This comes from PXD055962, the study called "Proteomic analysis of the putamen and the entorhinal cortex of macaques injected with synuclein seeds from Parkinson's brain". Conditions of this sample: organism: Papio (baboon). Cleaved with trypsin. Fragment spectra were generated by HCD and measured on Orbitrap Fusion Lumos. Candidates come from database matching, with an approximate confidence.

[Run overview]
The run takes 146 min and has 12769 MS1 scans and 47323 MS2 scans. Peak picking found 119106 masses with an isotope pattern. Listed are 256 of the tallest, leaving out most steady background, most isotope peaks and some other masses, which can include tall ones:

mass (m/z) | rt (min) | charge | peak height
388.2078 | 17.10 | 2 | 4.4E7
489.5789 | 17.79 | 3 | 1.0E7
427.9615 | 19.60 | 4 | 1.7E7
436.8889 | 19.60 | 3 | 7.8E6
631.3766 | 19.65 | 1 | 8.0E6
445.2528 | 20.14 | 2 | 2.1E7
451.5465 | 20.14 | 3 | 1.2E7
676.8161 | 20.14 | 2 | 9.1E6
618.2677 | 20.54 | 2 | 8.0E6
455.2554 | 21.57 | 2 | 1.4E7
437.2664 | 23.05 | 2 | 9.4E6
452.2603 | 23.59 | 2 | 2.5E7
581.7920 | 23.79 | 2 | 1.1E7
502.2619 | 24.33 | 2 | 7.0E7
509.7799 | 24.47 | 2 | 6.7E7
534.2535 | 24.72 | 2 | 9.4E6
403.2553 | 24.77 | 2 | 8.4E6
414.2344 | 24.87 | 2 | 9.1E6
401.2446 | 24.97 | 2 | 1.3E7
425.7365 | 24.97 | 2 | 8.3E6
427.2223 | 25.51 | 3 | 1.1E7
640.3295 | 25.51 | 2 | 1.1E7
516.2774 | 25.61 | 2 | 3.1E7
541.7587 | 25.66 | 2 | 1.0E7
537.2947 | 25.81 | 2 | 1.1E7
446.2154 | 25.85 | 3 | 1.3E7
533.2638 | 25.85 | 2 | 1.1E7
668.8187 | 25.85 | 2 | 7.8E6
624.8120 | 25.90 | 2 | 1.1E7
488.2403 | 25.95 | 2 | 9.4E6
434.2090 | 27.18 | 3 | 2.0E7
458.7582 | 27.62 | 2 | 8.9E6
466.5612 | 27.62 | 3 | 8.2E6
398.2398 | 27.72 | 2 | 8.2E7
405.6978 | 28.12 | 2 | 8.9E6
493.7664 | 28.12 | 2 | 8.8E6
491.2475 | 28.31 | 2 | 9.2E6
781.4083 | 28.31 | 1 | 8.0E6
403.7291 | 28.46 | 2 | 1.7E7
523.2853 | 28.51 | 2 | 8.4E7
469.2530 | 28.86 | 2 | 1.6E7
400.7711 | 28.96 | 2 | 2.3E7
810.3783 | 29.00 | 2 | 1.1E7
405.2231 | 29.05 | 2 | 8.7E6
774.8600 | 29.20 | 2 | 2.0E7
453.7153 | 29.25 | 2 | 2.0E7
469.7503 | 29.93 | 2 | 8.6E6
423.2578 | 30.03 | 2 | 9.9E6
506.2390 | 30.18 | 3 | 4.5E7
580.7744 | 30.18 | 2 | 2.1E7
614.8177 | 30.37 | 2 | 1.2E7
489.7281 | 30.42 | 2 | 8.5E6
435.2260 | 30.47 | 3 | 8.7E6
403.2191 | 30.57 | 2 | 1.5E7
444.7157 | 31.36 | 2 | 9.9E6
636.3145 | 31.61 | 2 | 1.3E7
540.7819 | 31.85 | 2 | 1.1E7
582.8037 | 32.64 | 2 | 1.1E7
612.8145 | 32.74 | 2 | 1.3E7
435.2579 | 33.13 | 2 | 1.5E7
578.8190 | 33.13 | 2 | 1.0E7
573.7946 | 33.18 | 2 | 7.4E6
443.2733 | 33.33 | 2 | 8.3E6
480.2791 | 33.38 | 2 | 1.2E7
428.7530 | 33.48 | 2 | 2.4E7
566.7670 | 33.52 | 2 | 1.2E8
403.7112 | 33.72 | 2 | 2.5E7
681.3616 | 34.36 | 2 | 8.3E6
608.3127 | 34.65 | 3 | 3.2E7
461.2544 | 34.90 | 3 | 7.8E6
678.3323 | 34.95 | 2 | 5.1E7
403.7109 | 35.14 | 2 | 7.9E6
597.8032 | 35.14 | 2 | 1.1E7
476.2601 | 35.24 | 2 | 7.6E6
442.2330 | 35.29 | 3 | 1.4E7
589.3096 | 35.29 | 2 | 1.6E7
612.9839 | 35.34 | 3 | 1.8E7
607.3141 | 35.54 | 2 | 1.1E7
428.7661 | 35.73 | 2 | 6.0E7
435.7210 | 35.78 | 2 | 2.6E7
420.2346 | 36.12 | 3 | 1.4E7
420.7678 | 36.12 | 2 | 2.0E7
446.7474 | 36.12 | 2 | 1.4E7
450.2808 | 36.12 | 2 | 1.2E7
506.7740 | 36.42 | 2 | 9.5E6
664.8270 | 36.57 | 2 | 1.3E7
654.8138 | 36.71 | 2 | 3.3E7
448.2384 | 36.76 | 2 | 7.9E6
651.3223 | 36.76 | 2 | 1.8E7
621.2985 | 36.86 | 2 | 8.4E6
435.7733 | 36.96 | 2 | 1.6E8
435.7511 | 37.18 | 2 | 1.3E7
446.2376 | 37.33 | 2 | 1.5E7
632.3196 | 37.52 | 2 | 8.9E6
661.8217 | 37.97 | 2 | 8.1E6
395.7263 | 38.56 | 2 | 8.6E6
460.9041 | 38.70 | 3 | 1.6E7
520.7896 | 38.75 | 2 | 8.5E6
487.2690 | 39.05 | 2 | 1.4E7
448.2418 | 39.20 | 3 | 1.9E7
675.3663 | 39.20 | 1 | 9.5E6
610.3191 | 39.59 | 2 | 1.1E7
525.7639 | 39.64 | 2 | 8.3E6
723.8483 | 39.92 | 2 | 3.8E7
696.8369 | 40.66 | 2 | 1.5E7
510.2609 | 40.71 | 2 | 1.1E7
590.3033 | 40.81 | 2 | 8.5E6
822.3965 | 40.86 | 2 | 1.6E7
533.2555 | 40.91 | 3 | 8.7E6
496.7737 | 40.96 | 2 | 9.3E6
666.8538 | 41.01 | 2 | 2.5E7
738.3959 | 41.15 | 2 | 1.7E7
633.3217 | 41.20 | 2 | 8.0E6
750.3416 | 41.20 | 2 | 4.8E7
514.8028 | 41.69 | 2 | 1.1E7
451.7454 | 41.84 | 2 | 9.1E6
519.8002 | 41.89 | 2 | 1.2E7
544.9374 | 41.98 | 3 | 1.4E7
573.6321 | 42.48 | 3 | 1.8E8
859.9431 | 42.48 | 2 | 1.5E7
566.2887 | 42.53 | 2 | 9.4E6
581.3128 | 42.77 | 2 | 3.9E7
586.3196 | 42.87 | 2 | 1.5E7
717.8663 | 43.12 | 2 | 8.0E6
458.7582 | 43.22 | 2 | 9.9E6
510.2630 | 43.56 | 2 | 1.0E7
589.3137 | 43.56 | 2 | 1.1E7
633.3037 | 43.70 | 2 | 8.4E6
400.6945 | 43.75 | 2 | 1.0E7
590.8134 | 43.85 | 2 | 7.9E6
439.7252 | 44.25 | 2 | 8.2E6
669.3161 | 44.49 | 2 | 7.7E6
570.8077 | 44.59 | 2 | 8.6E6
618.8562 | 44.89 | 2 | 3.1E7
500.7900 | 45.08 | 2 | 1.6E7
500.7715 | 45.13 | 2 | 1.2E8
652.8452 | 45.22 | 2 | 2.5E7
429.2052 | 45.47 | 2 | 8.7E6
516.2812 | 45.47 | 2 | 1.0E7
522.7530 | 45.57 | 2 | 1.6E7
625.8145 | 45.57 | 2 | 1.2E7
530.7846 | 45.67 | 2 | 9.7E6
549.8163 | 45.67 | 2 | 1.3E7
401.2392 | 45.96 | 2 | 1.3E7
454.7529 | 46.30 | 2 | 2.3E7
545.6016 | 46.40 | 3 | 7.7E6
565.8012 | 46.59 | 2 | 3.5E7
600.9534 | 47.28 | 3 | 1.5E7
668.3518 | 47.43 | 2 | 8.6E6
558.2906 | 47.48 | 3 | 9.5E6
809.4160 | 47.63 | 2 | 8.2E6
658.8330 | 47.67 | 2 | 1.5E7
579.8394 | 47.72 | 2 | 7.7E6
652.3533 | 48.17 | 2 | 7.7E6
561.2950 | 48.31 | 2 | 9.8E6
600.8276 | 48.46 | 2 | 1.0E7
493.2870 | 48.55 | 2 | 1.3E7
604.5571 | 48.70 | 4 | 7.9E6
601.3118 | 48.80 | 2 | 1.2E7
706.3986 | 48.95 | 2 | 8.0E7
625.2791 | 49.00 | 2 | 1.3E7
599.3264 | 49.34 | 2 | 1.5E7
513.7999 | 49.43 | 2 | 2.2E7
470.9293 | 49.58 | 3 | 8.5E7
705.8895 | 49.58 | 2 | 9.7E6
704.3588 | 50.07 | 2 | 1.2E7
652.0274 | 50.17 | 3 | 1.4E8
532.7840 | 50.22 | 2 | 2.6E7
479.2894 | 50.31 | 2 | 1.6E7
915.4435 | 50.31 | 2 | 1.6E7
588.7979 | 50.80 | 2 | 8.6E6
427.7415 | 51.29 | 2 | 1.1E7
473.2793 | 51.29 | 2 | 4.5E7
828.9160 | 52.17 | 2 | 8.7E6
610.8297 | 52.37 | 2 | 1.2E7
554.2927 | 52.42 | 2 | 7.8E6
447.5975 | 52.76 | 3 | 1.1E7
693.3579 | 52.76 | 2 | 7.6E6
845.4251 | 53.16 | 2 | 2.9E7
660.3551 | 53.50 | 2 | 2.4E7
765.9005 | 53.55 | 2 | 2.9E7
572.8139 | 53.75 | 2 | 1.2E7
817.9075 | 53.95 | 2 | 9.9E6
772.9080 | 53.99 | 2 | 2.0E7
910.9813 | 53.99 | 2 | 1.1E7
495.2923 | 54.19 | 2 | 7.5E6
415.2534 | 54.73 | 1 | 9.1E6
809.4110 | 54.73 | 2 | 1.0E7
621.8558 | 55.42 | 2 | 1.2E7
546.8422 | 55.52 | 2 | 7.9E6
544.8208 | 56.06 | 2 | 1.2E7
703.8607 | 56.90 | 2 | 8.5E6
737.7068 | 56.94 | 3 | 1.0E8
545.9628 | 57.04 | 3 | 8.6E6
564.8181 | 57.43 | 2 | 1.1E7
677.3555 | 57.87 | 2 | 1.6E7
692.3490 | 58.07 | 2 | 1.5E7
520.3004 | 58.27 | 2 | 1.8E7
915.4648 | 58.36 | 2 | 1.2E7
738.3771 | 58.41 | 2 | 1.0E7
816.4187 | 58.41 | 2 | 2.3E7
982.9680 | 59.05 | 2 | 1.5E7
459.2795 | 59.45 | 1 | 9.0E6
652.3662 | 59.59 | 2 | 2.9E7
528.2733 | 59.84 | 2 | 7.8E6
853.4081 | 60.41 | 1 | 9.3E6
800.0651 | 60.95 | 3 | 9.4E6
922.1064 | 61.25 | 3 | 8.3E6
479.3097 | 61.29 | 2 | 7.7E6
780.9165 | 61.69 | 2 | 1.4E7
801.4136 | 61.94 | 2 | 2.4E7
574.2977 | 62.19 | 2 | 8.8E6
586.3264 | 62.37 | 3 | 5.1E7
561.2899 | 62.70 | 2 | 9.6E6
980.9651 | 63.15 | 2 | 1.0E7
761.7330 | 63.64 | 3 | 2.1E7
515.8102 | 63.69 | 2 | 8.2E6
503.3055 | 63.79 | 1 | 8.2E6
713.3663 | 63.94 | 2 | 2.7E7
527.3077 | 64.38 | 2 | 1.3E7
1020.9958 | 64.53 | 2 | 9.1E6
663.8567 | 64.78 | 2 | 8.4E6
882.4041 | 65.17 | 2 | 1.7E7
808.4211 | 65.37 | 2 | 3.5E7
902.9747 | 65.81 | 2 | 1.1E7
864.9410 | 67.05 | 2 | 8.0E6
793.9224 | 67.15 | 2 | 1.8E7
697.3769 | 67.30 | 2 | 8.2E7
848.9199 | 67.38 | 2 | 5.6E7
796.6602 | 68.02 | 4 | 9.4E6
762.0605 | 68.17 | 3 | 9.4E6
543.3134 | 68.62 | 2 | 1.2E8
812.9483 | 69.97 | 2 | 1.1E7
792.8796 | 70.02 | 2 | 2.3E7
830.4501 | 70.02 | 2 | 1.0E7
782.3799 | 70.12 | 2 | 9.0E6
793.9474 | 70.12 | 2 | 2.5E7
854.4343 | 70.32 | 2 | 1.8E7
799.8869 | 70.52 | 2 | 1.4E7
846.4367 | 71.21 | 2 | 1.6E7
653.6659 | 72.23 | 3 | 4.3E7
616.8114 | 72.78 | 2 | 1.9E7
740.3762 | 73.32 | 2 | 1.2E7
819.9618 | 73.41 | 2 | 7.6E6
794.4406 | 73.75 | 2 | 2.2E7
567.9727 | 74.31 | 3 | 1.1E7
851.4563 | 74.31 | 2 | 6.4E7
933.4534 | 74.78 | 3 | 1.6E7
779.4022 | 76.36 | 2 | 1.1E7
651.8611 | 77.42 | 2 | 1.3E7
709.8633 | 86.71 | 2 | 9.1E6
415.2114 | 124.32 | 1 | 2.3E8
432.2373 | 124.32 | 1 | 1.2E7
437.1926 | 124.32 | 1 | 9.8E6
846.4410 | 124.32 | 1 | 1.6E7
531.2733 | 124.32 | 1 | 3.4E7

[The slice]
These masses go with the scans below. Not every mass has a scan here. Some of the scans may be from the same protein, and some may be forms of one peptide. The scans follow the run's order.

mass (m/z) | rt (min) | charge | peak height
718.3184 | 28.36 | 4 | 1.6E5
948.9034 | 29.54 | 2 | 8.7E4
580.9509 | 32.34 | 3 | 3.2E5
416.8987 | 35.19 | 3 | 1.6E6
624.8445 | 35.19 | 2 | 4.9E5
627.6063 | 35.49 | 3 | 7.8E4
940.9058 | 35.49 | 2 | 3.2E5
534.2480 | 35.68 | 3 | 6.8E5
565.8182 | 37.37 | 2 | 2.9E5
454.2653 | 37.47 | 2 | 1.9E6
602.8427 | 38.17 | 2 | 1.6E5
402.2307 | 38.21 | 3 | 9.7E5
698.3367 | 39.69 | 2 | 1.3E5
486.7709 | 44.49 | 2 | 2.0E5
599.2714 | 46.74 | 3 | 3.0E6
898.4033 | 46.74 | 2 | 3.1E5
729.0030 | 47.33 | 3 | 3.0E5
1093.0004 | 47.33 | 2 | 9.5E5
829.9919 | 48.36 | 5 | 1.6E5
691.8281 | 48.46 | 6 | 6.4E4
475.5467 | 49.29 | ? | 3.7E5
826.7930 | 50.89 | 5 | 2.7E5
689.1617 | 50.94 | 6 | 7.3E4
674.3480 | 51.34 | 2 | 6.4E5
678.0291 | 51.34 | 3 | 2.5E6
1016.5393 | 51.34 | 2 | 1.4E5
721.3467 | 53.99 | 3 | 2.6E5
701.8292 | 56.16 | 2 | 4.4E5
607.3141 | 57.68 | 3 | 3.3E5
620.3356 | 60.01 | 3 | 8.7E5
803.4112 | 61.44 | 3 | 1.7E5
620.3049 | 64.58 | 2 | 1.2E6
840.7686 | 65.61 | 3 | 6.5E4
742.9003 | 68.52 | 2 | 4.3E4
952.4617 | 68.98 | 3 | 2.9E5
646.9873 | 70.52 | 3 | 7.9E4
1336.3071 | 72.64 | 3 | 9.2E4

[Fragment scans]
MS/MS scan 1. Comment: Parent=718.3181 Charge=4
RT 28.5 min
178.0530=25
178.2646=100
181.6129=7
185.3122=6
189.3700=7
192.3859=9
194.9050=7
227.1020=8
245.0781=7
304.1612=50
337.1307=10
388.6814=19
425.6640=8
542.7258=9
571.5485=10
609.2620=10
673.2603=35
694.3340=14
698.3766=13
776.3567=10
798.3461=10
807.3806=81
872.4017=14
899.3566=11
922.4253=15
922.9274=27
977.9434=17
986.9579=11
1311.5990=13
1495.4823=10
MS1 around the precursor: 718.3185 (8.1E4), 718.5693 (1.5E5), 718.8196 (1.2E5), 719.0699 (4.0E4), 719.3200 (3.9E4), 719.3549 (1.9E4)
Best candidate: SHATM[Oxidation]EPEQTEPEQREPTPYPDER (90%)
Peaks accounted for:
int. EP: 227.1020
int. DE: 245.0781
y2: 304.1612
b6^2: 337.1307
y6^2: 388.6814
b6-CH4SO: 609.2620
b6: 673.2603
y11^2: 694.3340
y6: 776.3567
y13^2: 807.3806
b8: 899.3566
y15^2: 922.4253
y15^2 M+1: 922.9274
y16-NH3^2: 977.9434

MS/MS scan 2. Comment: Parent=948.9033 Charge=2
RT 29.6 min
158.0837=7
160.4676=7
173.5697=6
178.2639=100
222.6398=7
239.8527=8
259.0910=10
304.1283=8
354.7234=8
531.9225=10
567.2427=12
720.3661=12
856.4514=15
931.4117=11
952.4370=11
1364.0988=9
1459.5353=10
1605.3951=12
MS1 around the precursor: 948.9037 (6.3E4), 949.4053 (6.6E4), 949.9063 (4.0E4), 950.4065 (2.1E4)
Best candidate: AVEEEEEETANVGM[Oxidation]SEK (60%)
Peaks accounted for:
y5: 567.2427
y9: 952.4370

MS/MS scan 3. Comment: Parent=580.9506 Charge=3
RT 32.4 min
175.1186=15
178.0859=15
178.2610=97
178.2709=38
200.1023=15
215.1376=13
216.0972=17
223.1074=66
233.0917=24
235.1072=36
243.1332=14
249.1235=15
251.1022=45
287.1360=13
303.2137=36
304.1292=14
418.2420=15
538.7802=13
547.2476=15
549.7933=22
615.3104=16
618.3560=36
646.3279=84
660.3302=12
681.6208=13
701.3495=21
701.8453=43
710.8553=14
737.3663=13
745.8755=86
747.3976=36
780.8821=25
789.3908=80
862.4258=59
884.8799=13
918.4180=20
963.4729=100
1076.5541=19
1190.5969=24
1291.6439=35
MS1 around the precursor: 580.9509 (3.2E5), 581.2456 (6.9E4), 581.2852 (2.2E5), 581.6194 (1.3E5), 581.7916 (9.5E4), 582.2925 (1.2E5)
Best candidate: YSAQTNITDESLDRK (99%)
Peaks accounted for:
int. AQ: 200.1023
int. IT: 215.1376
int. TN: 216.0972
a2: 223.1074
b2-H2O: 233.0917
b2: 251.1022
int. SAQ: 287.1360
y2: 303.2137
b3-H2O: 304.1292
y3: 418.2420
y9^2: 538.7802
y5: 618.3560
y11^2: 646.3279
y12-H2O^2: 701.3495
y12-NH3^2: 701.8453
y13-NH3^2: 737.3663
y13^2: 745.8755
y6: 747.3976
y14-NH3^2: 780.8821
y14^2: 789.3908
y7: 862.4258
y8: 963.4729
y9: 1076.5541
y10: 1190.5969
y11: 1291.6439

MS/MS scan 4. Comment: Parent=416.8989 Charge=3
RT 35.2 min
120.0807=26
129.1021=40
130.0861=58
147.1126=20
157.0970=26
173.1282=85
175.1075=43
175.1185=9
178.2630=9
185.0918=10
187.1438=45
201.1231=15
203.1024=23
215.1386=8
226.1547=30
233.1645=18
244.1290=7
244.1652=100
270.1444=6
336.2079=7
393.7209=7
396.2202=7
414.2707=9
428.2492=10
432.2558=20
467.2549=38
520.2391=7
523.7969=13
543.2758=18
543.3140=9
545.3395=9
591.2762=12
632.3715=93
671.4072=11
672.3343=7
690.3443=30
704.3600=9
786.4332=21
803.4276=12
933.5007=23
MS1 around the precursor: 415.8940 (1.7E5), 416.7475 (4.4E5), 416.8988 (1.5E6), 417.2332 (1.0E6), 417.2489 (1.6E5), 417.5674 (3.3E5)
Best candidate: TTIFDKEAVPK (99%)
Peaks accounted for:
F immonium: 120.0807
y1-H2O: 129.1021
y1-NH3: 130.0861
y1: 147.1126
a2: 175.1075
b2-H2O: 185.0918
int. TI-CO: 187.1438
b2: 203.1024
int. TI: 215.1386
y2-H2O: 226.1547
int. DK: 244.1290
y2: 244.1652
y6^2: 336.2079
y7^2: 393.7209
y4: 414.2707
int. KEAV: 428.2492
y8^2: 467.2549
int. FDKE: 520.2391
y9^2: 523.7969
b10-NH3^2: 543.2758
y5: 543.3140
y6: 671.4072
y7: 786.4332
y8: 933.5007

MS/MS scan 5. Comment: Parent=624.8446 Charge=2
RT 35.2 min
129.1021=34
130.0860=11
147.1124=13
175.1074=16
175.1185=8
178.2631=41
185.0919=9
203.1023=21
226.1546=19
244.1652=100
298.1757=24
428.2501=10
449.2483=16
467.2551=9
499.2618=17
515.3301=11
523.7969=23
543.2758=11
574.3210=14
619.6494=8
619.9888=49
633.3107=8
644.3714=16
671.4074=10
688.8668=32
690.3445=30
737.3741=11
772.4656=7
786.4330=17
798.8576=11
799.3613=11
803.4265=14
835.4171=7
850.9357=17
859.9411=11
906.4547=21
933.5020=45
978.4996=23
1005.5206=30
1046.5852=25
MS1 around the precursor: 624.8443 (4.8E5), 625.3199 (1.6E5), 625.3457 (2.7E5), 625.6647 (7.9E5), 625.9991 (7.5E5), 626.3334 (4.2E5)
Same neutral mass as scan 4, at another charge and at about the same time. Recurring here: that scan's b2, y1, y2, y6, y7, y8, y8^2 and y9^2.
Best candidate: TTIFDKEAVPK (99%)
Peaks accounted for:
y1-H2O: 129.1021
y1-NH3: 130.0860
y1: 147.1124
a2: 175.1074
b2-H2O: 185.0919
b2: 203.1023
y2-H2O: 226.1546
y2: 244.1652
b3-H2O: 298.1757
int. KEAV: 428.2501
y8^2: 467.2551
y9^2: 523.7969
b10-NH3^2: 543.2758
y10^2: 574.3210
y6: 671.4074
y7: 786.4330
b7: 835.4171
b8: 906.4547
y8: 933.5020
b9: 1005.5206
y9: 1046.5852

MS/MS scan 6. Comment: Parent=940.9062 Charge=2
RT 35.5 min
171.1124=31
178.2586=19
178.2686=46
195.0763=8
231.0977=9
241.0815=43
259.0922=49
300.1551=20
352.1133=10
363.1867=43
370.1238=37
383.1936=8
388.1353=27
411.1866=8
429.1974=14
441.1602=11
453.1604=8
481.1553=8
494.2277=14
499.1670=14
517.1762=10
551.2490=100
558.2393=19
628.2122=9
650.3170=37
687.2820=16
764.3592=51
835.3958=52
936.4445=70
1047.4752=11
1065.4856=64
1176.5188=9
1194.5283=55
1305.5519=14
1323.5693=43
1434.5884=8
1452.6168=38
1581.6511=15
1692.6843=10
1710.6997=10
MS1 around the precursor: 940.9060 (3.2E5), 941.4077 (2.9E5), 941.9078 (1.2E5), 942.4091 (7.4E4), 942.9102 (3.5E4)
Best candidate: AVEEEEEETANVGMSEK (99%)
Peaks accounted for:
b2: 171.1124
int. ET: 231.0977
int. EE-H2O: 241.0815
int. EE: 259.0922
b3: 300.1551
y3: 363.1867
int. EEE-H2O: 370.1238
int. EEE: 388.1353
b4-H2O: 411.1866
b4: 429.1974
y4: 494.2277
int. EEEE: 517.1762
y5: 551.2490
b5: 558.2393
y6: 650.3170
b6: 687.2820
y7: 764.3592
y8: 835.3958
y9: 936.4445
y10-H2O: 1047.4752
y10: 1065.4856
y11-H2O: 1176.5188
y11: 1194.5283
y12-H2O: 1305.5519
y12: 1323.5693
y13: 1452.6168
y14: 1581.6511
y15-H2O: 1692.6843
y15: 1710.6997

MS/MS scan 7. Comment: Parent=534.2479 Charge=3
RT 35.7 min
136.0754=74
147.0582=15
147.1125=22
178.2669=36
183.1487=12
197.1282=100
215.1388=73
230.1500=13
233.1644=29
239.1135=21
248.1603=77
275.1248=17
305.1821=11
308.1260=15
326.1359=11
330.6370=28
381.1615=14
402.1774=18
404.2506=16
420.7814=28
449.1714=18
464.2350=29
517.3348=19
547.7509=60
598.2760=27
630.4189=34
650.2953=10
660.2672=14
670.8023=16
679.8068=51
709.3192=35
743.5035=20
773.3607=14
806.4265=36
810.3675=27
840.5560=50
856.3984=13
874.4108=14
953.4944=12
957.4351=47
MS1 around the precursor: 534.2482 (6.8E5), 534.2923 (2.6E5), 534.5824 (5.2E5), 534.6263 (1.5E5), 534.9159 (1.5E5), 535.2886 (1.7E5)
Best candidate: EIYTHFTC[Propionamide]ATDTK (75%)
Peaks accounted for:
Y immonium: 136.0754
y1: 147.1125
a2: 215.1388
y2-H2O: 230.1500
int. TH: 239.1135
y2: 248.1603
int. YTH: 402.1774
y4: 464.2350
y9^2: 547.7509
y10^2: 598.2760
y11-H2O^2: 670.8023
y11^2: 679.8068
y6: 709.3192
b6-H2O: 773.3607
y7: 810.3675
b7-H2O: 874.4108
y8: 957.4351

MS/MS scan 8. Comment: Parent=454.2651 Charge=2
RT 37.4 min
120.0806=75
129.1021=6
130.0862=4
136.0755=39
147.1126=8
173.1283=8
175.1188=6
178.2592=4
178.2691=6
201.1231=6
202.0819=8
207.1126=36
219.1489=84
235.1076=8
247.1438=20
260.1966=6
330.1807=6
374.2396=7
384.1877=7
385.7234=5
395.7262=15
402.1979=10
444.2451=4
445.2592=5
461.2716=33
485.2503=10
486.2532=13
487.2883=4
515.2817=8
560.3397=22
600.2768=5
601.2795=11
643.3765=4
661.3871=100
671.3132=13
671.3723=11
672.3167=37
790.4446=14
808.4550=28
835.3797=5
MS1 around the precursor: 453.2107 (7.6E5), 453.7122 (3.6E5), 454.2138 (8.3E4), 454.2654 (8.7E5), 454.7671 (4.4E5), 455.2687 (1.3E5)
Best candidate: VFTVSNIK (99%)
Peaks accounted for:
F immonium: 120.0806
y1-H2O: 129.1021
y1-NH3: 130.0862
y1: 147.1126
int. TV-CO: 173.1283
int. TV: 201.1231
int. SN: 202.0819
a2: 219.1489
b2: 247.1438
y2: 260.1966
b3-H2O: 330.1807
y3: 374.2396
y7-H2O^2: 395.7262
int. TVSN: 402.1979
y4-NH3: 444.2451
p-H2O^2: 445.2592
y4: 461.2716
y5: 560.3397
y6-H2O: 643.3765
y6: 661.3871
y7-H2O: 790.4446
y7: 808.4550

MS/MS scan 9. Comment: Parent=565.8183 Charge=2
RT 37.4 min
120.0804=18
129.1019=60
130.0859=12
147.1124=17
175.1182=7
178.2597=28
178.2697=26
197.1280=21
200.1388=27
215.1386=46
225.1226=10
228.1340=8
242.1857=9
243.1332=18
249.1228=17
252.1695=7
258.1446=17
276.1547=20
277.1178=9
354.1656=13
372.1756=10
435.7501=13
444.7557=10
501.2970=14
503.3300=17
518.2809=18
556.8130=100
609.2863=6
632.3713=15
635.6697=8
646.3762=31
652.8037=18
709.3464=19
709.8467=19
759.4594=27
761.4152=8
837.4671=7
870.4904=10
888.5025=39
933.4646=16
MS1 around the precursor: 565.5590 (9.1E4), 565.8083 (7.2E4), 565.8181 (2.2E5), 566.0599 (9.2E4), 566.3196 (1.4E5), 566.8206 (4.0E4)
Best candidate: ELELKLEEK (99%)
Peaks accounted for:
y1-H2O: 129.1019
y1-NH3: 130.0859
y1: 147.1124
a2: 215.1386
b2-H2O: 225.1226
int. LK: 242.1857
b2: 243.1332
y2-H2O: 258.1446
y2: 276.1547
b3-H2O: 354.1656
b3: 372.1756
y7-H2O^2: 435.7501
y7^2: 444.7557
y8^2: 501.2970
y4: 518.2809
p-H2O^2: 556.8130
y5: 646.3762
y6: 759.4594
b7-H2O: 837.4671
y7-H2O: 870.4904
y7: 888.5025

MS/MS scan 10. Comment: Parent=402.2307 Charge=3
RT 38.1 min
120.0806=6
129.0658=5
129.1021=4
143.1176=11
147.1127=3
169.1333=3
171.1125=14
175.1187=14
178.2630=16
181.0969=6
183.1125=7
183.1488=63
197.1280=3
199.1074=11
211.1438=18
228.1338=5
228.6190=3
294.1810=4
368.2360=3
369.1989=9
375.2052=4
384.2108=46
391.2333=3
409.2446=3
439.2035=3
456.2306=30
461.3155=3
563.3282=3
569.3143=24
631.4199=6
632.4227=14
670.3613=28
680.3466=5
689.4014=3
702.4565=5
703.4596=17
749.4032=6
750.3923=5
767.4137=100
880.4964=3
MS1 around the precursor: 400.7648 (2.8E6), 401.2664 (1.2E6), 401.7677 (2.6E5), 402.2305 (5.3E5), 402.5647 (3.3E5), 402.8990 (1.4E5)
Best candidate: GAVPLPTISGHR (99%)
Peaks accounted for:
b2: 129.0658
int. AV-CO: 143.1176
int. VP-CO: 169.1333
int. AV: 171.1125
y1: 175.1187
int. PT-H2O: 181.0969
int. PL-CO: 183.1488
int. VP: 197.1280
int. PT: 199.1074
int. PL: 211.1438
b3: 228.1338
y4^2: 228.6190
y3: 369.1989
y7-H2O^2: 375.2052
y7^2: 384.2108
int. PLPT: 409.2446
y4-NH3: 439.2035
y4: 456.2306
y5: 569.3143
y6: 670.3613
y7-H2O: 749.4032
y7-NH3: 750.3923
y7: 767.4137
y8: 880.4964

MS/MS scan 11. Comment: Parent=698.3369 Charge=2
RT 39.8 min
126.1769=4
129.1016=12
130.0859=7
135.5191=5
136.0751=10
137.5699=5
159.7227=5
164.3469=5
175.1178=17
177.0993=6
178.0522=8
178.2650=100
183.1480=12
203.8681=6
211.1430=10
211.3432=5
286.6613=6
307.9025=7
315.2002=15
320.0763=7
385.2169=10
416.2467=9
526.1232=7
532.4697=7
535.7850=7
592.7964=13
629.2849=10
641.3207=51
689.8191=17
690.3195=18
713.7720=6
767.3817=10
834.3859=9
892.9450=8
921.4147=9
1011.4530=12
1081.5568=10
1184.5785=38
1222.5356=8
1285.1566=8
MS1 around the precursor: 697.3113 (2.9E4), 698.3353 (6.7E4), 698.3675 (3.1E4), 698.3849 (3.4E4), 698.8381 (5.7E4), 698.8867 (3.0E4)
Best candidate: no reliable match

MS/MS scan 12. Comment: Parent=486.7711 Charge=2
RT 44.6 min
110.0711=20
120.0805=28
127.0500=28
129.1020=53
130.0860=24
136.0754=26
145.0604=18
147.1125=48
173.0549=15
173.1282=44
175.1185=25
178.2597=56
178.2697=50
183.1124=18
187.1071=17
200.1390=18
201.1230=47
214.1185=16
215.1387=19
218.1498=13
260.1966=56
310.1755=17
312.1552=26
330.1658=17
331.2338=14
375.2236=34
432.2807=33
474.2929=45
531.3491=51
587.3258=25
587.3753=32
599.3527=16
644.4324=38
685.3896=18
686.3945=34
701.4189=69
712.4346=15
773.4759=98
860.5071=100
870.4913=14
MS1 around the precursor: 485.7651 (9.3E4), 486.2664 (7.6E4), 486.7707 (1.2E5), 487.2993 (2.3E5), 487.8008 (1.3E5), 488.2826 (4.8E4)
Best candidate: GDVNIVDLK (99%)
Peaks accounted for:
y1-H2O: 129.1020
y1-NH3: 130.0860
a2: 145.0604
y1: 147.1125
b2: 173.0549
y2: 260.1966
y3: 375.2236
y4: 474.2929
y5: 587.3753
y6: 701.4189
Probable second peptide in the scan: LSEIVTLAK [z=2] - b2 201.1230, y2 218.1498, b3 330.1658, y3 331.2338, y4 432.2807, y5 531.3491, y6 644.4324, y7 773.4759, y8 860.5071

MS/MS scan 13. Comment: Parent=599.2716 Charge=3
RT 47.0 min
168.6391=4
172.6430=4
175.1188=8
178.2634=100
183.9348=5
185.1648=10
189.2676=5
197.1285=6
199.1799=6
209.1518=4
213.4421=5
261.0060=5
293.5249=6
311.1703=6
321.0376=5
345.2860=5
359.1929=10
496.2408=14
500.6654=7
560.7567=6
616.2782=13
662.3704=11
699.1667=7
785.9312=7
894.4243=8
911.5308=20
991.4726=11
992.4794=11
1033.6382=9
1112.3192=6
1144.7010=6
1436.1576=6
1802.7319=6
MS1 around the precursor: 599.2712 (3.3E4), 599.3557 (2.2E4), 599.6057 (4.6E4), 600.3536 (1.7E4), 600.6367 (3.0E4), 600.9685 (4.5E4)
Best candidate: DGFNIEEPYEDKPDK (90%)
Peaks accounted for:
y3: 359.1929
y8^2: 496.2408
y9^2: 560.7567
y10-H2O^2: 616.2782
y7: 894.4243
y8: 991.4726
y8 M+1: 992.4794

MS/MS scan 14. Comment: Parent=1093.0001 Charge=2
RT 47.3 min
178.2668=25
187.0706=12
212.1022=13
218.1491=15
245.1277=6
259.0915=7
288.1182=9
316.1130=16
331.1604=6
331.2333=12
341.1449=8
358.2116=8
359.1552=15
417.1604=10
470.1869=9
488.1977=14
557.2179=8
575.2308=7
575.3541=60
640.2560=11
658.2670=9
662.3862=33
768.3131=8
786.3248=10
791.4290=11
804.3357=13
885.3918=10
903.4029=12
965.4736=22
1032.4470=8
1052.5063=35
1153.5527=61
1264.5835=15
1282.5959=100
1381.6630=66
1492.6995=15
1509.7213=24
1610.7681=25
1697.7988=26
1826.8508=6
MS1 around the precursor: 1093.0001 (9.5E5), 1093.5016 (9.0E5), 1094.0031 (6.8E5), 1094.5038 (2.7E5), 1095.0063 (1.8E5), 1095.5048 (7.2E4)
Best candidate: ATGEESTQVETSC[Propionamide]ESPFLAK (90%)
Peaks accounted for:
int. GE: 187.0706
b3-H2O: 212.1022
y2: 218.1491
int. PF: 245.1277
int. EE: 259.0915
int. TGE: 288.1182
int. GEE: 316.1130
a4: 331.1604
y3: 331.2333
b4-H2O: 341.1449
int. PFL: 358.2116
b4: 359.1552
int. TGEE: 417.1604
b5-H2O: 470.1869
b5: 488.1977
b6-H2O: 557.2179
b6: 575.2308
y5: 575.3541
b7-H2O: 658.2670
y6: 662.3862
b8-H2O: 786.3248
y7: 791.4290
b8: 804.3357
b9-H2O: 885.3918
b9: 903.4029
y8: 965.4736
b10: 1032.4470
y9: 1052.5063
y10: 1153.5527
y11-H2O: 1264.5835
y11: 1282.5959
y12: 1381.6630
y13-NH3: 1492.6995
y13: 1509.7213
y14: 1610.7681
y15: 1697.7988
y16: 1826.8508

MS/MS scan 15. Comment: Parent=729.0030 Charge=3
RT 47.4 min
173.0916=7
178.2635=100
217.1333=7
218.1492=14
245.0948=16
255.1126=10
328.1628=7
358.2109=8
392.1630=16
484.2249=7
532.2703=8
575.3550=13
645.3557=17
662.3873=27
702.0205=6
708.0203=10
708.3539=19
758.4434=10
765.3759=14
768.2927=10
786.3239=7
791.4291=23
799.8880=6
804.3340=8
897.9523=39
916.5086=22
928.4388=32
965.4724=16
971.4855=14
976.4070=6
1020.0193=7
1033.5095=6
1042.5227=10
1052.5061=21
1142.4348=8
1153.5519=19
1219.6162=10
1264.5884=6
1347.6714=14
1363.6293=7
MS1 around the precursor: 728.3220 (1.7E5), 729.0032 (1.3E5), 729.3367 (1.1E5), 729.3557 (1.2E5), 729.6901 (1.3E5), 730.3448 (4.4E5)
Best candidate: ATGEESTQVETSC[Propionamide]ESPFLAK (40%)
Peaks accounted for:
b2: 173.0916
y2: 218.1492
int. PFL: 358.2109
y5: 575.3550
y6-NH3: 645.3557
y6: 662.3873
b8-H2O: 786.3239
y7: 791.4291
b8: 804.3340
y8: 965.4724
y9: 1052.5061
y10: 1153.5519
y11-H2O: 1264.5884

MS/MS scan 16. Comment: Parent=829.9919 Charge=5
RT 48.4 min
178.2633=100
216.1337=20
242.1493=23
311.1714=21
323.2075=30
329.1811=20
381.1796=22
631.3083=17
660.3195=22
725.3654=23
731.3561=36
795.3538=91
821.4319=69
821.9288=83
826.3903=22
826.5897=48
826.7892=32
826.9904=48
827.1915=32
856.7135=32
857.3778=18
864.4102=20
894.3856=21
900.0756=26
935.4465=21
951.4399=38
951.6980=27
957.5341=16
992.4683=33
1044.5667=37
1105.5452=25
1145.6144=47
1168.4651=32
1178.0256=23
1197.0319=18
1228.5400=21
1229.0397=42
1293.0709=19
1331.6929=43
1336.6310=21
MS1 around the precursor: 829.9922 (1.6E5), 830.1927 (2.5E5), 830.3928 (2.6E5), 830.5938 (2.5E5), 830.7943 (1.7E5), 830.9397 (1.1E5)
Best candidate: ESKPPKPADEEAGIIQTSTEHIFSEQKDEEPTTDM[Oxidation]SK (60%)
Peaks accounted for:
y2-H2O: 216.1337
int. AGI: 242.1493
int. KPP: 323.2075
y3: 381.1796
b12-H2O^2: 631.3083
b14^2: 725.3654
y7-CH4SO: 731.3561
y7: 795.3538
p-H2O^5: 826.3903
p-NH3^5: 826.5897
p-NH3^5 M+1: 826.7892
p-NH3^5 M+2: 826.9904
p-NH3^5 M+3: 827.1915
y15^2: 894.3856
y10: 1168.4651
y20^2: 1178.0256
y21^2: 1228.5400
y21^2 M+1: 1229.0397
b13: 1336.6310

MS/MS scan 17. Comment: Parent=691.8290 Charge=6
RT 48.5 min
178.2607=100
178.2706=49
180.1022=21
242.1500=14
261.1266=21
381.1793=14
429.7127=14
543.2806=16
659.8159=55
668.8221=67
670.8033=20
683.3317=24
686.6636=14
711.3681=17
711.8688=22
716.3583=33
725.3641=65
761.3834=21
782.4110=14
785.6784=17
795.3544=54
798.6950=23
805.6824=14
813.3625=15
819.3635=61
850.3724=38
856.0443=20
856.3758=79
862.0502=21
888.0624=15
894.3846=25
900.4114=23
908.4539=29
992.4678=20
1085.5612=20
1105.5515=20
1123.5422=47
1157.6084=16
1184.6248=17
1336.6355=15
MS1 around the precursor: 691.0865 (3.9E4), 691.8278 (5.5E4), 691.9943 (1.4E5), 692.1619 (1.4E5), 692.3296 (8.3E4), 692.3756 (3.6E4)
Best candidate: ESKPPKPADEEAGIIQTSTEHIFSEQKDEEPTTDM[Oxidation]SK (90%)
Peaks accounted for:
int. AGI: 242.1500
y3: 381.1793
b13-H2O^2: 659.8159
b13^2: 668.8221
b14-H2O^2: 716.3583
b14^2: 725.3641
y20^3: 785.6784
y7: 795.3544
y21^3: 819.3635
y22^3: 862.0502
y15^2: 894.3846
b21^2: 1123.5422
b13: 1336.6355

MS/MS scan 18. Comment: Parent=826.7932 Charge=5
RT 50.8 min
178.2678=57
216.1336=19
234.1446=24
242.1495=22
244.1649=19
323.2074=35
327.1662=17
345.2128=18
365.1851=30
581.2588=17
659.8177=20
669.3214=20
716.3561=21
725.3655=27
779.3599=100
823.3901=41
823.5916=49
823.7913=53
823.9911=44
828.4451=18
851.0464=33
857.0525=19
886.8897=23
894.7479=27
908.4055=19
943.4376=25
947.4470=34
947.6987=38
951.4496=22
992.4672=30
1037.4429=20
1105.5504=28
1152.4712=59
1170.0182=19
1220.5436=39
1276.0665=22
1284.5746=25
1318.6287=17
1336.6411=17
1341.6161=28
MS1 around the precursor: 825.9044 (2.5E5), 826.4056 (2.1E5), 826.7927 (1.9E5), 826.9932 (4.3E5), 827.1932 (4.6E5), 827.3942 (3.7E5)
Relative to scan 17, this peptide measures about 16.00 Da lighter. Recurring here: scan 17's b13 and b14^2. Moved by the same mass: scan 17's y3 to 365.1851, y7 to 779.3599.
Best candidate: ESKPPKPADEEAGIIQTSTEHIFSEQKDEEPTTDMSK (90%)
Peaks accounted for:
y2-H2O: 216.1336
y2: 234.1446
int. IQ: 242.1495
int. KPP: 323.2074
b3-H2O: 327.1662
y3: 365.1851
y5: 581.2588
b13-H2O^2: 659.8177
b14-H2O^2: 716.3561
b14^2: 725.3655
y7: 779.3599
p-NH3^5: 823.3901
p-NH3^5 M+1: 823.5916
p-NH3^5 M+2: 823.7913
p-NH3^5 M+3: 823.9911
y8: 908.4055
y9: 1037.4429
y10: 1152.4712
y20^2: 1170.0182
y21^2: 1220.5436
y22-NH3^2: 1276.0665
y22^2: 1284.5746
b13-H2O: 1318.6287
b13: 1336.6411

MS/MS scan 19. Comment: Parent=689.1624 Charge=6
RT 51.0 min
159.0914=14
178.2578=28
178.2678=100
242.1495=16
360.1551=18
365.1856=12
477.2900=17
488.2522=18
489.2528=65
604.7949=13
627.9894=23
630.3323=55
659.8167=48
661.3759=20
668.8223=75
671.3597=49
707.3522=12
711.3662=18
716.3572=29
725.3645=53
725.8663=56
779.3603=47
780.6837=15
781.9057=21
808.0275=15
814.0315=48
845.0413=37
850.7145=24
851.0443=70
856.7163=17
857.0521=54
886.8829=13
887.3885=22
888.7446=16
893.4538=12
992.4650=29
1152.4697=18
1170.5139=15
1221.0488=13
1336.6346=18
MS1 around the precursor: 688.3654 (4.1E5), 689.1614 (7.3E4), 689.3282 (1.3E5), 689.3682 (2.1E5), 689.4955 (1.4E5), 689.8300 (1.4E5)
The same neutral mass as scan 18, in a different charge state and at about the same time. Shared peaks include that scan's b13, b14^2, y3, y7 and y10.
Best candidate: ESKPPKPADEEAGIIQTSTEHIFSEQKDEEPTTDMSK (60%)
Peaks accounted for:
int. AGI: 242.1495
y3: 365.1856
b11^2: 604.7949
b13-H2O^2: 659.8167
b13^2: 668.8223
b14-H2O^2: 716.3572
b14^2: 725.3645
b14^2 M+1: 725.8663
y7: 779.3603
b15^2: 781.9057
y21^3: 814.0315
y22^3: 856.7163
y10: 1152.4697
b13: 1336.6346

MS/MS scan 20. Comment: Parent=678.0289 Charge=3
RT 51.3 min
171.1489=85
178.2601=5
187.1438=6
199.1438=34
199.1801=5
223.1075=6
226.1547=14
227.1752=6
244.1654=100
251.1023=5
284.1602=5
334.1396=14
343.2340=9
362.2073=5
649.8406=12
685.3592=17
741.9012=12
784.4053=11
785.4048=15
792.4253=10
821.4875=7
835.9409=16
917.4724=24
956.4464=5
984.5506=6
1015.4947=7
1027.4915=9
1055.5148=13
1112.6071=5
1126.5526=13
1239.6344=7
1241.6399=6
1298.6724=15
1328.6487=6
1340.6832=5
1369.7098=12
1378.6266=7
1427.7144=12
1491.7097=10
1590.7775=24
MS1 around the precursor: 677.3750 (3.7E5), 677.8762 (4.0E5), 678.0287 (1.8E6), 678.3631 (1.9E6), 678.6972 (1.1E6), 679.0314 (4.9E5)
Best candidate: VVYSTLAGEQYHEVLVPK (99%)
Peaks accounted for:
a2: 171.1489
b2: 199.1438
int. YS-CO: 223.1075
y2-H2O: 226.1547
y2: 244.1654
int. YS: 251.1023
y3: 343.2340
b3: 362.2073
y11^2: 649.8406
y12^2: 685.3592
y13^2: 741.9012
y14^2: 792.4253
y7: 821.4875
y15^2: 835.9409
y16^2: 917.4724
y8: 984.5506
y9: 1112.6071
y11: 1298.6724
y12: 1369.7098

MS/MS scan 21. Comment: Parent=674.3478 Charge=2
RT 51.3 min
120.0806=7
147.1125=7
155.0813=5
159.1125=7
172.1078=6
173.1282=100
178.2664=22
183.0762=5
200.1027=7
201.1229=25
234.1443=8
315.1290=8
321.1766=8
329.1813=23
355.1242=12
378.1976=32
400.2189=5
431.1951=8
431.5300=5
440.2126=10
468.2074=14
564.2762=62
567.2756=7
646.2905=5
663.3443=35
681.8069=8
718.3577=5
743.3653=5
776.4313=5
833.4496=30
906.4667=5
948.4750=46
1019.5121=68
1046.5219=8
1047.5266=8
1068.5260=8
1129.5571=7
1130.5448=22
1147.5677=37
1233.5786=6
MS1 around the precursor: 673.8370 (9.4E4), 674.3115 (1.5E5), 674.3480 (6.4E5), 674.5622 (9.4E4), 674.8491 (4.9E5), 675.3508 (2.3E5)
Best candidate: SIQADGLVWGSSK (99%)
Peaks accounted for:
y1: 147.1125
int. QA-CO: 172.1078
a2: 173.1282
int. QA: 200.1027
b2: 201.1229
y2: 234.1443
int. QAD: 315.1290
y3: 321.1766
b3: 329.1813
y4: 378.1976
b4: 400.2189
y5: 564.2762
y6: 663.3443
y7: 776.4313
y8: 833.4496
y9: 948.4750
y10: 1019.5121
y11-H2O: 1129.5571
y11-NH3: 1130.5448
y11: 1147.5677

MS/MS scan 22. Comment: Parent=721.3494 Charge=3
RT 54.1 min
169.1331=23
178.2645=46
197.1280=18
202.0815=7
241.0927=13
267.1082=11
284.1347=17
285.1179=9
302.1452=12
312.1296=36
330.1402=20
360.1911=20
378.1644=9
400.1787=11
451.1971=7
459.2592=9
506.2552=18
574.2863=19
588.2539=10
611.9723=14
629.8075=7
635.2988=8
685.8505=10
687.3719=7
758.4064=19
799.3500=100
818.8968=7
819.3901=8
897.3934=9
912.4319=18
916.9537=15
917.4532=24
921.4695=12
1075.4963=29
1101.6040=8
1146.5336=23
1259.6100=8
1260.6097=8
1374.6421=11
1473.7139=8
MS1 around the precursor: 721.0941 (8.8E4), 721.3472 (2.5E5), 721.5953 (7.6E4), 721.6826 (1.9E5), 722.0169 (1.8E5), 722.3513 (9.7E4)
Best candidate: GGSGAPVYVDLAYIPNHC[Carbamidomethyl]SGK (99%)
Peaks accounted for:
int. PV-CO: 169.1331
int. PV: 197.1280
b3: 202.0815
b4-H2O: 241.0927
a5: 302.1452
b5-H2O: 312.1296
b5: 330.1402
int. PVY: 360.1911
int. YVD: 378.1644
y7^2: 400.1787
y4: 451.1971
int. PVYV: 459.2592
int. PVYVD: 574.2863
y5: 588.2539
int. PVYVDL: 687.3719
y7: 799.3500
y14^2: 818.8968
y8: 912.4319
y16^2: 916.9537
y16^2 M+1: 917.4532
y9: 1075.4963
y10: 1146.5336
y11: 1259.6100
y11 M+1: 1260.6097
y12: 1374.6421
y13: 1473.7139

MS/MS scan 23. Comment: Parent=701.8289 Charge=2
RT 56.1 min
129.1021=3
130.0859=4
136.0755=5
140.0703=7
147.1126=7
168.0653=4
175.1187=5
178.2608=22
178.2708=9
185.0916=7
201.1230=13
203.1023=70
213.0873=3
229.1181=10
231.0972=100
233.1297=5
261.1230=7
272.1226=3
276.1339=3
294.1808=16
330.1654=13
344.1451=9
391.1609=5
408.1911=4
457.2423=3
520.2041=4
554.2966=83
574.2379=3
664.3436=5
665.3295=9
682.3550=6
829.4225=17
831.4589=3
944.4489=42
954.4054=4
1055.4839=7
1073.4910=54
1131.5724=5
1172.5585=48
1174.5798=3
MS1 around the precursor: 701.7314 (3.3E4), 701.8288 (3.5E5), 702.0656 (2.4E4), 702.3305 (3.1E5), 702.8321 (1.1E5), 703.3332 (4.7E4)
Best candidate: TEVEDFQPYFK (99%)
Peaks accounted for:
y1-H2O: 129.1021
y1-NH3: 130.0859
Y immonium: 136.0755
y1: 147.1126
int. EV-CO: 201.1230
a2: 203.1023
b2-H2O: 213.0873
int. EV: 229.1181
b2: 231.0972
int. PY-CO: 233.1297
int. PY: 261.1230
int. FQ: 276.1339
y2: 294.1808
b3: 330.1654
int. VED: 344.1451
int. DFQ: 391.1609
int. PYF: 408.1911
y3: 457.2423
int. EDFQ: 520.2041
y4: 554.2966
b5: 574.2379
y5-NH3: 665.3295
y5: 682.3550
y6: 829.4225
y7: 944.4489
y8-H2O: 1055.4839
y8: 1073.4910
y9: 1172.5585

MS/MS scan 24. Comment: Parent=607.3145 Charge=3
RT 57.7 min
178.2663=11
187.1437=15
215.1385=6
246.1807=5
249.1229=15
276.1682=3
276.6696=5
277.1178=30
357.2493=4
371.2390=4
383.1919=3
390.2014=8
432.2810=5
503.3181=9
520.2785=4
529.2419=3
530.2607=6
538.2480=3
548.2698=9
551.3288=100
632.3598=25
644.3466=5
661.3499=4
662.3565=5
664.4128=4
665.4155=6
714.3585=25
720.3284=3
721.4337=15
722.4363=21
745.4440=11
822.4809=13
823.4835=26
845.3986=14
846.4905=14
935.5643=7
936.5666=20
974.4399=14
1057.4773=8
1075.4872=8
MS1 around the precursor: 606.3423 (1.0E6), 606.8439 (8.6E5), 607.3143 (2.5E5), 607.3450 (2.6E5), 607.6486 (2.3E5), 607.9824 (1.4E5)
Best candidate: TIRPMDMETIEASVVK (99%)
Peaks accounted for:
a2: 187.1437
b2: 215.1385
y2: 246.1807
b3: 371.2390
y4: 432.2810
y5: 503.3181
b9-H2O^2: 529.2419
b9^2: 538.2480
y6: 632.3598
b6: 714.3585
y7: 745.4440
b7: 845.3986
y8: 846.4905
b8: 974.4399
b9-H2O: 1057.4773
b9: 1075.4872

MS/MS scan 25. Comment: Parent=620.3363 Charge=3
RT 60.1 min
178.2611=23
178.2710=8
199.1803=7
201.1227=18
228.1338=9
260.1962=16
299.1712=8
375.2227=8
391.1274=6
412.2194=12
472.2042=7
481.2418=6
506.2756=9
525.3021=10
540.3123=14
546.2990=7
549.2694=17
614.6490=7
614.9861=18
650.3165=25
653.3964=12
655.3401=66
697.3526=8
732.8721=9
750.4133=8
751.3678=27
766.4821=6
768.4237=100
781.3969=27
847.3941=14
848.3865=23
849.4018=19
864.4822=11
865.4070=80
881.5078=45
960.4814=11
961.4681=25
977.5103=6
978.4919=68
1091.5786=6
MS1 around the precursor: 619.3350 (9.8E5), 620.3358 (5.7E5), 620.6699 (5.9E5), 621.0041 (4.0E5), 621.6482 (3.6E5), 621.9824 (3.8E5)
Best candidate: DLKPSNLLINTTC[Propionamide]DLK (45%) or DLKPSNLLLNTTC[Propionamide]DLK (45%)
These differ only by I and L, which have the same mass.
Peaks accounted for, assuming the first:
a2: 201.1227
int. NL: 228.1338
y2: 260.1962
y3: 375.2227
int. TC[Propionamide]D: 391.1274
int. PSNL: 412.2194
int. PSNLL: 525.3021
y4: 549.2694
y5: 650.3165
b6: 655.3401
b7-H2O: 750.4133
y6: 751.3678
b7: 768.4237
y7-H2O: 847.3941
y7-NH3: 848.3865
b8-NH3: 864.4822
y7: 865.4070
b8: 881.5078
y8-H2O: 960.4814
y8-NH3: 961.4681
y8: 978.4919
y9: 1091.5786

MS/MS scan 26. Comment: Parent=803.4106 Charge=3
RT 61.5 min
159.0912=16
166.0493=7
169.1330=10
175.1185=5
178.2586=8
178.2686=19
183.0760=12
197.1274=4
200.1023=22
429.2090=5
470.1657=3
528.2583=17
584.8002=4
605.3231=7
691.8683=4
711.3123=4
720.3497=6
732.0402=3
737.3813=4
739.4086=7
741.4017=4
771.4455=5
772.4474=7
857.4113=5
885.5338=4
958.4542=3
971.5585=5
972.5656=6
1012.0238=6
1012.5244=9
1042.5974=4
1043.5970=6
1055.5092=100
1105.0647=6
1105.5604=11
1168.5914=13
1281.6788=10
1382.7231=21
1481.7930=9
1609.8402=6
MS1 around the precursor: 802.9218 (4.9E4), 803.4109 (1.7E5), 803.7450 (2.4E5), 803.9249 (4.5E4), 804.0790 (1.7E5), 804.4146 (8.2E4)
Best candidate: AQWGENLQVTLIPTHDTEVTR (99%)
Peaks accounted for:
W immonium: 159.0912
y1: 175.1185
b2-NH3: 183.0760
b2: 200.1023
y7^2: 429.2090
y9^2: 528.2583
y10^2: 584.8002
y5: 605.3231
y12^2: 691.8683
y6: 720.3497
y13^2: 741.4017
y7: 857.4113
y8: 958.4542
y18^2: 1012.0238
y18^2 M+1: 1012.5244
y9: 1055.5092
y19^2: 1105.0647
y19^2 M+1: 1105.5604
y10: 1168.5914
y11: 1281.6788
y12: 1382.7231
y13: 1481.7930
y14: 1609.8402

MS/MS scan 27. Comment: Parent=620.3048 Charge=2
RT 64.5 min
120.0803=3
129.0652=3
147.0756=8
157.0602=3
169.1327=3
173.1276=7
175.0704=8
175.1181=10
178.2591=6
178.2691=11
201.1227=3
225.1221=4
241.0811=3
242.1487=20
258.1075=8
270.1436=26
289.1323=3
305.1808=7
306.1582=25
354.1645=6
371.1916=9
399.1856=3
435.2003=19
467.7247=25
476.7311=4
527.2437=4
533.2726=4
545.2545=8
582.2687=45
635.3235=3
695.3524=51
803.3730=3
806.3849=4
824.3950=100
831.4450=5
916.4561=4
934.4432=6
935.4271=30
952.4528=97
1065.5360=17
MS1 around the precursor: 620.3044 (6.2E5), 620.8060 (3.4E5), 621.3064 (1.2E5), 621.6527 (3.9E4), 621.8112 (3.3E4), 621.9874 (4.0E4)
Best candidate: SSIQELFEMR (99%)
Peaks accounted for:
F immonium: 120.0803
a2: 147.0756
b2-H2O: 157.0602
int. SI-CO: 173.1276
b2: 175.0704
y1: 175.1181
int. SI: 201.1227
int. IQ: 242.1487
int. QE: 258.1075
b3-H2O: 270.1436
y2-NH3: 289.1323
y2: 306.1582
int. IQE: 371.1916
b4-NH3: 399.1856
y3: 435.2003
y7-H2O^2: 467.7247
y7^2: 476.7311
b5-H2O: 527.2437
y8^2: 533.2726
b5: 545.2545
y4: 582.2687
y5: 695.3524
y6-H2O: 806.3849
y6: 824.3950
b8: 934.4432
y7-NH3: 935.4271
y7: 952.4528
y8: 1065.5360

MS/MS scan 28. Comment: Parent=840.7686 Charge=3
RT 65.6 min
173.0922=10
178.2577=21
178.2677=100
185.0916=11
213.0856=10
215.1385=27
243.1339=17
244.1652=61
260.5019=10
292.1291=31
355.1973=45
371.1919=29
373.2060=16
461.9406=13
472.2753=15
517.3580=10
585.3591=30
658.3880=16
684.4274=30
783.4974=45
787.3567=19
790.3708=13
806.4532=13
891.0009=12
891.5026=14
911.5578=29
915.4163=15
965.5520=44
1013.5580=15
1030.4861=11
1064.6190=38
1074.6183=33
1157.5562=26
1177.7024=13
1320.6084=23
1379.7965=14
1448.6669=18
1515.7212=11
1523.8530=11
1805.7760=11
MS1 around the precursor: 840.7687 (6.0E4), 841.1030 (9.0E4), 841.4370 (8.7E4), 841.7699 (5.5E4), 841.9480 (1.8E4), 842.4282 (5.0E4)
Best candidate: AETTSSYVASGSTTIVGLHIADALR (90%)
Peaks accounted for:
a2: 173.0922
y6: 658.3880
y18^2: 891.0009
y8-NH3: 891.5026
y9: 965.5520
y10: 1064.6190
y11: 1177.7024
y13: 1379.7965
y15: 1523.8530

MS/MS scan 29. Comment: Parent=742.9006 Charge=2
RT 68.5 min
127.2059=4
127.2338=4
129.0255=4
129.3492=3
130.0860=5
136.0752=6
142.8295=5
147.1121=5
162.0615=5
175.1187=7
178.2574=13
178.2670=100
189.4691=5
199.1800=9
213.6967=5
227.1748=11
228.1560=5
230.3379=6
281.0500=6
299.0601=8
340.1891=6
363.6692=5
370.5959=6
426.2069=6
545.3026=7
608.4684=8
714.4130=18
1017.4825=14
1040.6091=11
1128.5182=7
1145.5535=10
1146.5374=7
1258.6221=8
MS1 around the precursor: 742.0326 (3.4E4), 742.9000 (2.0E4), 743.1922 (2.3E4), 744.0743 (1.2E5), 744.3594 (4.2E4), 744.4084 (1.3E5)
Best candidate: LLIQDLEDIEQR (90%)
Peaks accounted for:
y1: 175.1187
a2: 199.1800
b2: 227.1748
y4: 545.3026
y8: 1017.4825
y9-NH3: 1128.5182
y10: 1258.6221

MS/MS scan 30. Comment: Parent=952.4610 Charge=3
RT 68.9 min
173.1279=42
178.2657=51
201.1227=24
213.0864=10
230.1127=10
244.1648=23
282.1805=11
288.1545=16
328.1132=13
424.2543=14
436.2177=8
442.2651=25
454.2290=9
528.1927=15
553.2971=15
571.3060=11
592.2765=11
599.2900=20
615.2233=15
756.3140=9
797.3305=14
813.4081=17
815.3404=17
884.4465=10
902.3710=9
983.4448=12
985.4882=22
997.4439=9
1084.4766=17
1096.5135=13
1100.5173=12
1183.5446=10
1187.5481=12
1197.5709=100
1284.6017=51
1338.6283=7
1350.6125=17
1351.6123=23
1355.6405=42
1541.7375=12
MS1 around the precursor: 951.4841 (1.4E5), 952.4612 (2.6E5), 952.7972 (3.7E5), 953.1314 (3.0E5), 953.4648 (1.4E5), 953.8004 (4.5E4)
Best candidate: SLSPDDAESLSVLSVASPDTANQEPTPK (99%)
Peaks accounted for:
a2: 173.1279
b2: 201.1227
int. PD: 213.0864
y2: 244.1648
b3: 288.1545
int. PDD: 328.1132
y4-H2O: 424.2543
y4: 442.2651
int. PDDAE: 528.1927
y5-H2O: 553.2971
y5: 571.3060
y11^2: 599.2900
int. PDDAES: 615.2233
b8-H2O: 797.3305
y7: 813.4081
b8: 815.3404
y8: 884.4465
b9: 902.3710
y9: 985.4882
b10-H2O: 997.4439
b11-H2O: 1084.4766
y10: 1100.5173
b12-H2O: 1183.5446
y11: 1197.5709
y12: 1284.6017
y13: 1355.6405
y15: 1541.7375

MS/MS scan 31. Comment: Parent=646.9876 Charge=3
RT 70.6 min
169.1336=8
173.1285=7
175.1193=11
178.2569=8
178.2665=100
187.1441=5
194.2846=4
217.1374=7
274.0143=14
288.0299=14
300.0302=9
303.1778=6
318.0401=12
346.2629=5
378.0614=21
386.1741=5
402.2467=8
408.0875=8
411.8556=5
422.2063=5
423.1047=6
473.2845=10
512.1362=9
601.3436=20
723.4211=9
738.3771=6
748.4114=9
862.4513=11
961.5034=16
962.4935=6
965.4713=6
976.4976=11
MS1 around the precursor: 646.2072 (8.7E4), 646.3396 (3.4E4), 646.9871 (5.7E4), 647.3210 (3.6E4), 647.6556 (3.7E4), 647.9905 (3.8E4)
Best candidate: LMNDFSAALNNFQAVQR (99%)
Peaks accounted for:
y1: 175.1193
a2: 217.1374
y2: 303.1778
y3: 402.2467
y4: 473.2845
y5: 601.3436
y6: 748.4114
y7: 862.4513
y8: 976.4976

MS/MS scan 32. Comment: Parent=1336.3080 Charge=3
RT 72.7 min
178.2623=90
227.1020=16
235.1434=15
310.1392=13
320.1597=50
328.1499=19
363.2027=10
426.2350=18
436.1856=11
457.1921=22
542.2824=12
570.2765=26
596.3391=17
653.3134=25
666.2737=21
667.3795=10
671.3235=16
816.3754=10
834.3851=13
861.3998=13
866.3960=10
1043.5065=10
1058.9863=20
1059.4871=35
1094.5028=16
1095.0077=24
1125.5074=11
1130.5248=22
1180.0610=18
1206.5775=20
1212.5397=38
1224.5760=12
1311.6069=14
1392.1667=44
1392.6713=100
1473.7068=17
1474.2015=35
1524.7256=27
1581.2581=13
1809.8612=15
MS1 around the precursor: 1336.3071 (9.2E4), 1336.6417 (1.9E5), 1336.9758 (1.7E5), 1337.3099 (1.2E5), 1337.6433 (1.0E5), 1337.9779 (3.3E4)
Best candidate: VYGAPETELTYPTNIVAAPLAEEEHVSSATSITEC[Propionamide]DK (40%)
Peaks accounted for:
a2: 235.1434
int. PET-H2O: 310.1392
b3: 320.1597
int. PET: 328.1499
int. PTNI: 426.2350
y3: 436.1856
int. PETE: 457.1921
int. PETEL: 570.2765
int. PTNIVA: 596.3391
y5: 666.2737
int. PETELT: 671.3235
y7: 866.3960
b10-H2O: 1043.5065
y19^2: 1058.9863
y19^2 M+1: 1059.4871
y20^2: 1094.5028
y20^2 M+1: 1095.0077
y10: 1125.5074
y11: 1212.5397
b11: 1224.5760
y12: 1311.6069
y26^2: 1392.1667
y26^2 M+1: 1392.6713
y27^2: 1473.7068
y27^2 M+1: 1474.2015

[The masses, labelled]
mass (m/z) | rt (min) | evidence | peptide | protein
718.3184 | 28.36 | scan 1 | SHATM[Oxidation]EPEQTEPEQREPTPYPDER | MAP1A
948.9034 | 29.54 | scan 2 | AVEEEEEETANVGM[Oxidation]SEK (uncertain) | MAP1A, if the peptide is right
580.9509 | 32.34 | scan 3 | YSAQTNITDESLDRK | MAP1A
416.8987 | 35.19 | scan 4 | TTIFDKEAVPK | MAP2
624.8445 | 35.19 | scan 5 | TTIFDKEAVPK | MAP2
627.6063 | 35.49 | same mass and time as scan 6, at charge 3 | AVEEEEEETANVGMSEK | MAP1A
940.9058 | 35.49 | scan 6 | AVEEEEEETANVGMSEK | MAP1A
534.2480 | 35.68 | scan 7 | EIYTHFTC[Propionamide]ATDTK (uncertain) | GNAI2, if the peptide is right
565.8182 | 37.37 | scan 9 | ELELKLEEK | MAP2
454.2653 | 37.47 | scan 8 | VFTVSNIK | SV2B
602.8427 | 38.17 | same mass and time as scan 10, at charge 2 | GAVPLPTISGHR | MAP1A
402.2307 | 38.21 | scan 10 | GAVPLPTISGHR | MAP1A
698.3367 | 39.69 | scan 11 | unlabelled | -
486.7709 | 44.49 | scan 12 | GDVNIVDLK | PDE1A
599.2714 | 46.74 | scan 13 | DGFNIEEPYEDKPDK | MAP2
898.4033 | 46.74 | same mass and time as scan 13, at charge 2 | DGFNIEEPYEDKPDK | MAP2
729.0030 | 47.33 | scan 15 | ATGEESTQVETSC[Propionamide]ESPFLAK (only a guess) | MAP2, if the peptide is right
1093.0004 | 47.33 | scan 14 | ATGEESTQVETSC[Propionamide]ESPFLAK | MAP2
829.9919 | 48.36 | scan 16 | ESKPPKPADEEAGIIQTSTEHIFSEQKDEEPTTDM[Oxidation]SK (uncertain) | MAP2, if the peptide is right
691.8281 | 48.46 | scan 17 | ESKPPKPADEEAGIIQTSTEHIFSEQKDEEPTTDM[Oxidation]SK | MAP2
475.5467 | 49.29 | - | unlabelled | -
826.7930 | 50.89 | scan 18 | ESKPPKPADEEAGIIQTSTEHIFSEQKDEEPTTDMSK | MAP2
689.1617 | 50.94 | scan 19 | ESKPPKPADEEAGIIQTSTEHIFSEQKDEEPTTDMSK (uncertain) | MAP2, if the peptide is right
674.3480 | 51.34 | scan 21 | SIQADGLVWGSSK | EEF1B2
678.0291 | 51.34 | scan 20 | VVYSTLAGEQYHEVLVPK | TNR
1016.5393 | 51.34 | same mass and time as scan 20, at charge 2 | VVYSTLAGEQYHEVLVPK | TNR
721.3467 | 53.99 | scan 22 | GGSGAPVYVDLAYIPNHC[Carbamidomethyl]SGK | MAP1A
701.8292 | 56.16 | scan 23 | TEVEDFQPYFK | PRXL2A
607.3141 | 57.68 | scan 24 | TIRPMDMETIEASVVK | PDHB
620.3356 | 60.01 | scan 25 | DLKPSNLLINTTC[Propionamide]DLK (I or L uncertain) | MAPK1
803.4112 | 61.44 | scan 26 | AQWGENLQVTLIPTHDTEVTR | MAP1A
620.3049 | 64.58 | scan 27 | SSIQELFEMR | MAP2
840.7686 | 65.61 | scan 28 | AETTSSYVASGSTTIVGLHIADALR | PDE1A
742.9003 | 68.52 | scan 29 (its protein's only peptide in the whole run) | LLIQDLEDIEQR | SYNE1 (rests on one peptide)
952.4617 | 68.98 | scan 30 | SLSPDDAESLSVLSVASPDTANQEPTPK | MAP1A
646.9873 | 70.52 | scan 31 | LMNDFSAALNNFQAVQR | STX12
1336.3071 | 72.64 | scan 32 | VYGAPETELTYPTNIVAAPLAEEEHVSSATSITEC[Propionamide]DK (only a guess) | MAP1A, if the peptide is right

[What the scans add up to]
- Scans 1, 3, 6, 10, 22, 26 and 30: 7 peptides of Microtubule associated protein 1A (MAP1A, A0A096NSP2, Papio anubis). These scans cover residues 510-521, 937-953, 1144-1171, 1273-1287, 1955-1978, 2700-2720 and 2760-2780 of its 2818 residues. Scans 2 and 32 may belong here too.
- Scans 4, 5, 9, 13, 14, 17, 18 and 27: 6 peptides of Microtubule-associated protein (MAP2, A0A8I5NUT6, Papio anubis). These scans cover residues 446-460, 521-577, 613-622 and 856-875 of its 1994 residues. Scans 15, 16 and 19 may belong here too.
- Scans 12 and 28: 2 peptides of Phosphodiesterase (PDE1A, A0A2I3N850, Papio anubis). These scans cover residues 45-53 and 450-474 of its 545 residues.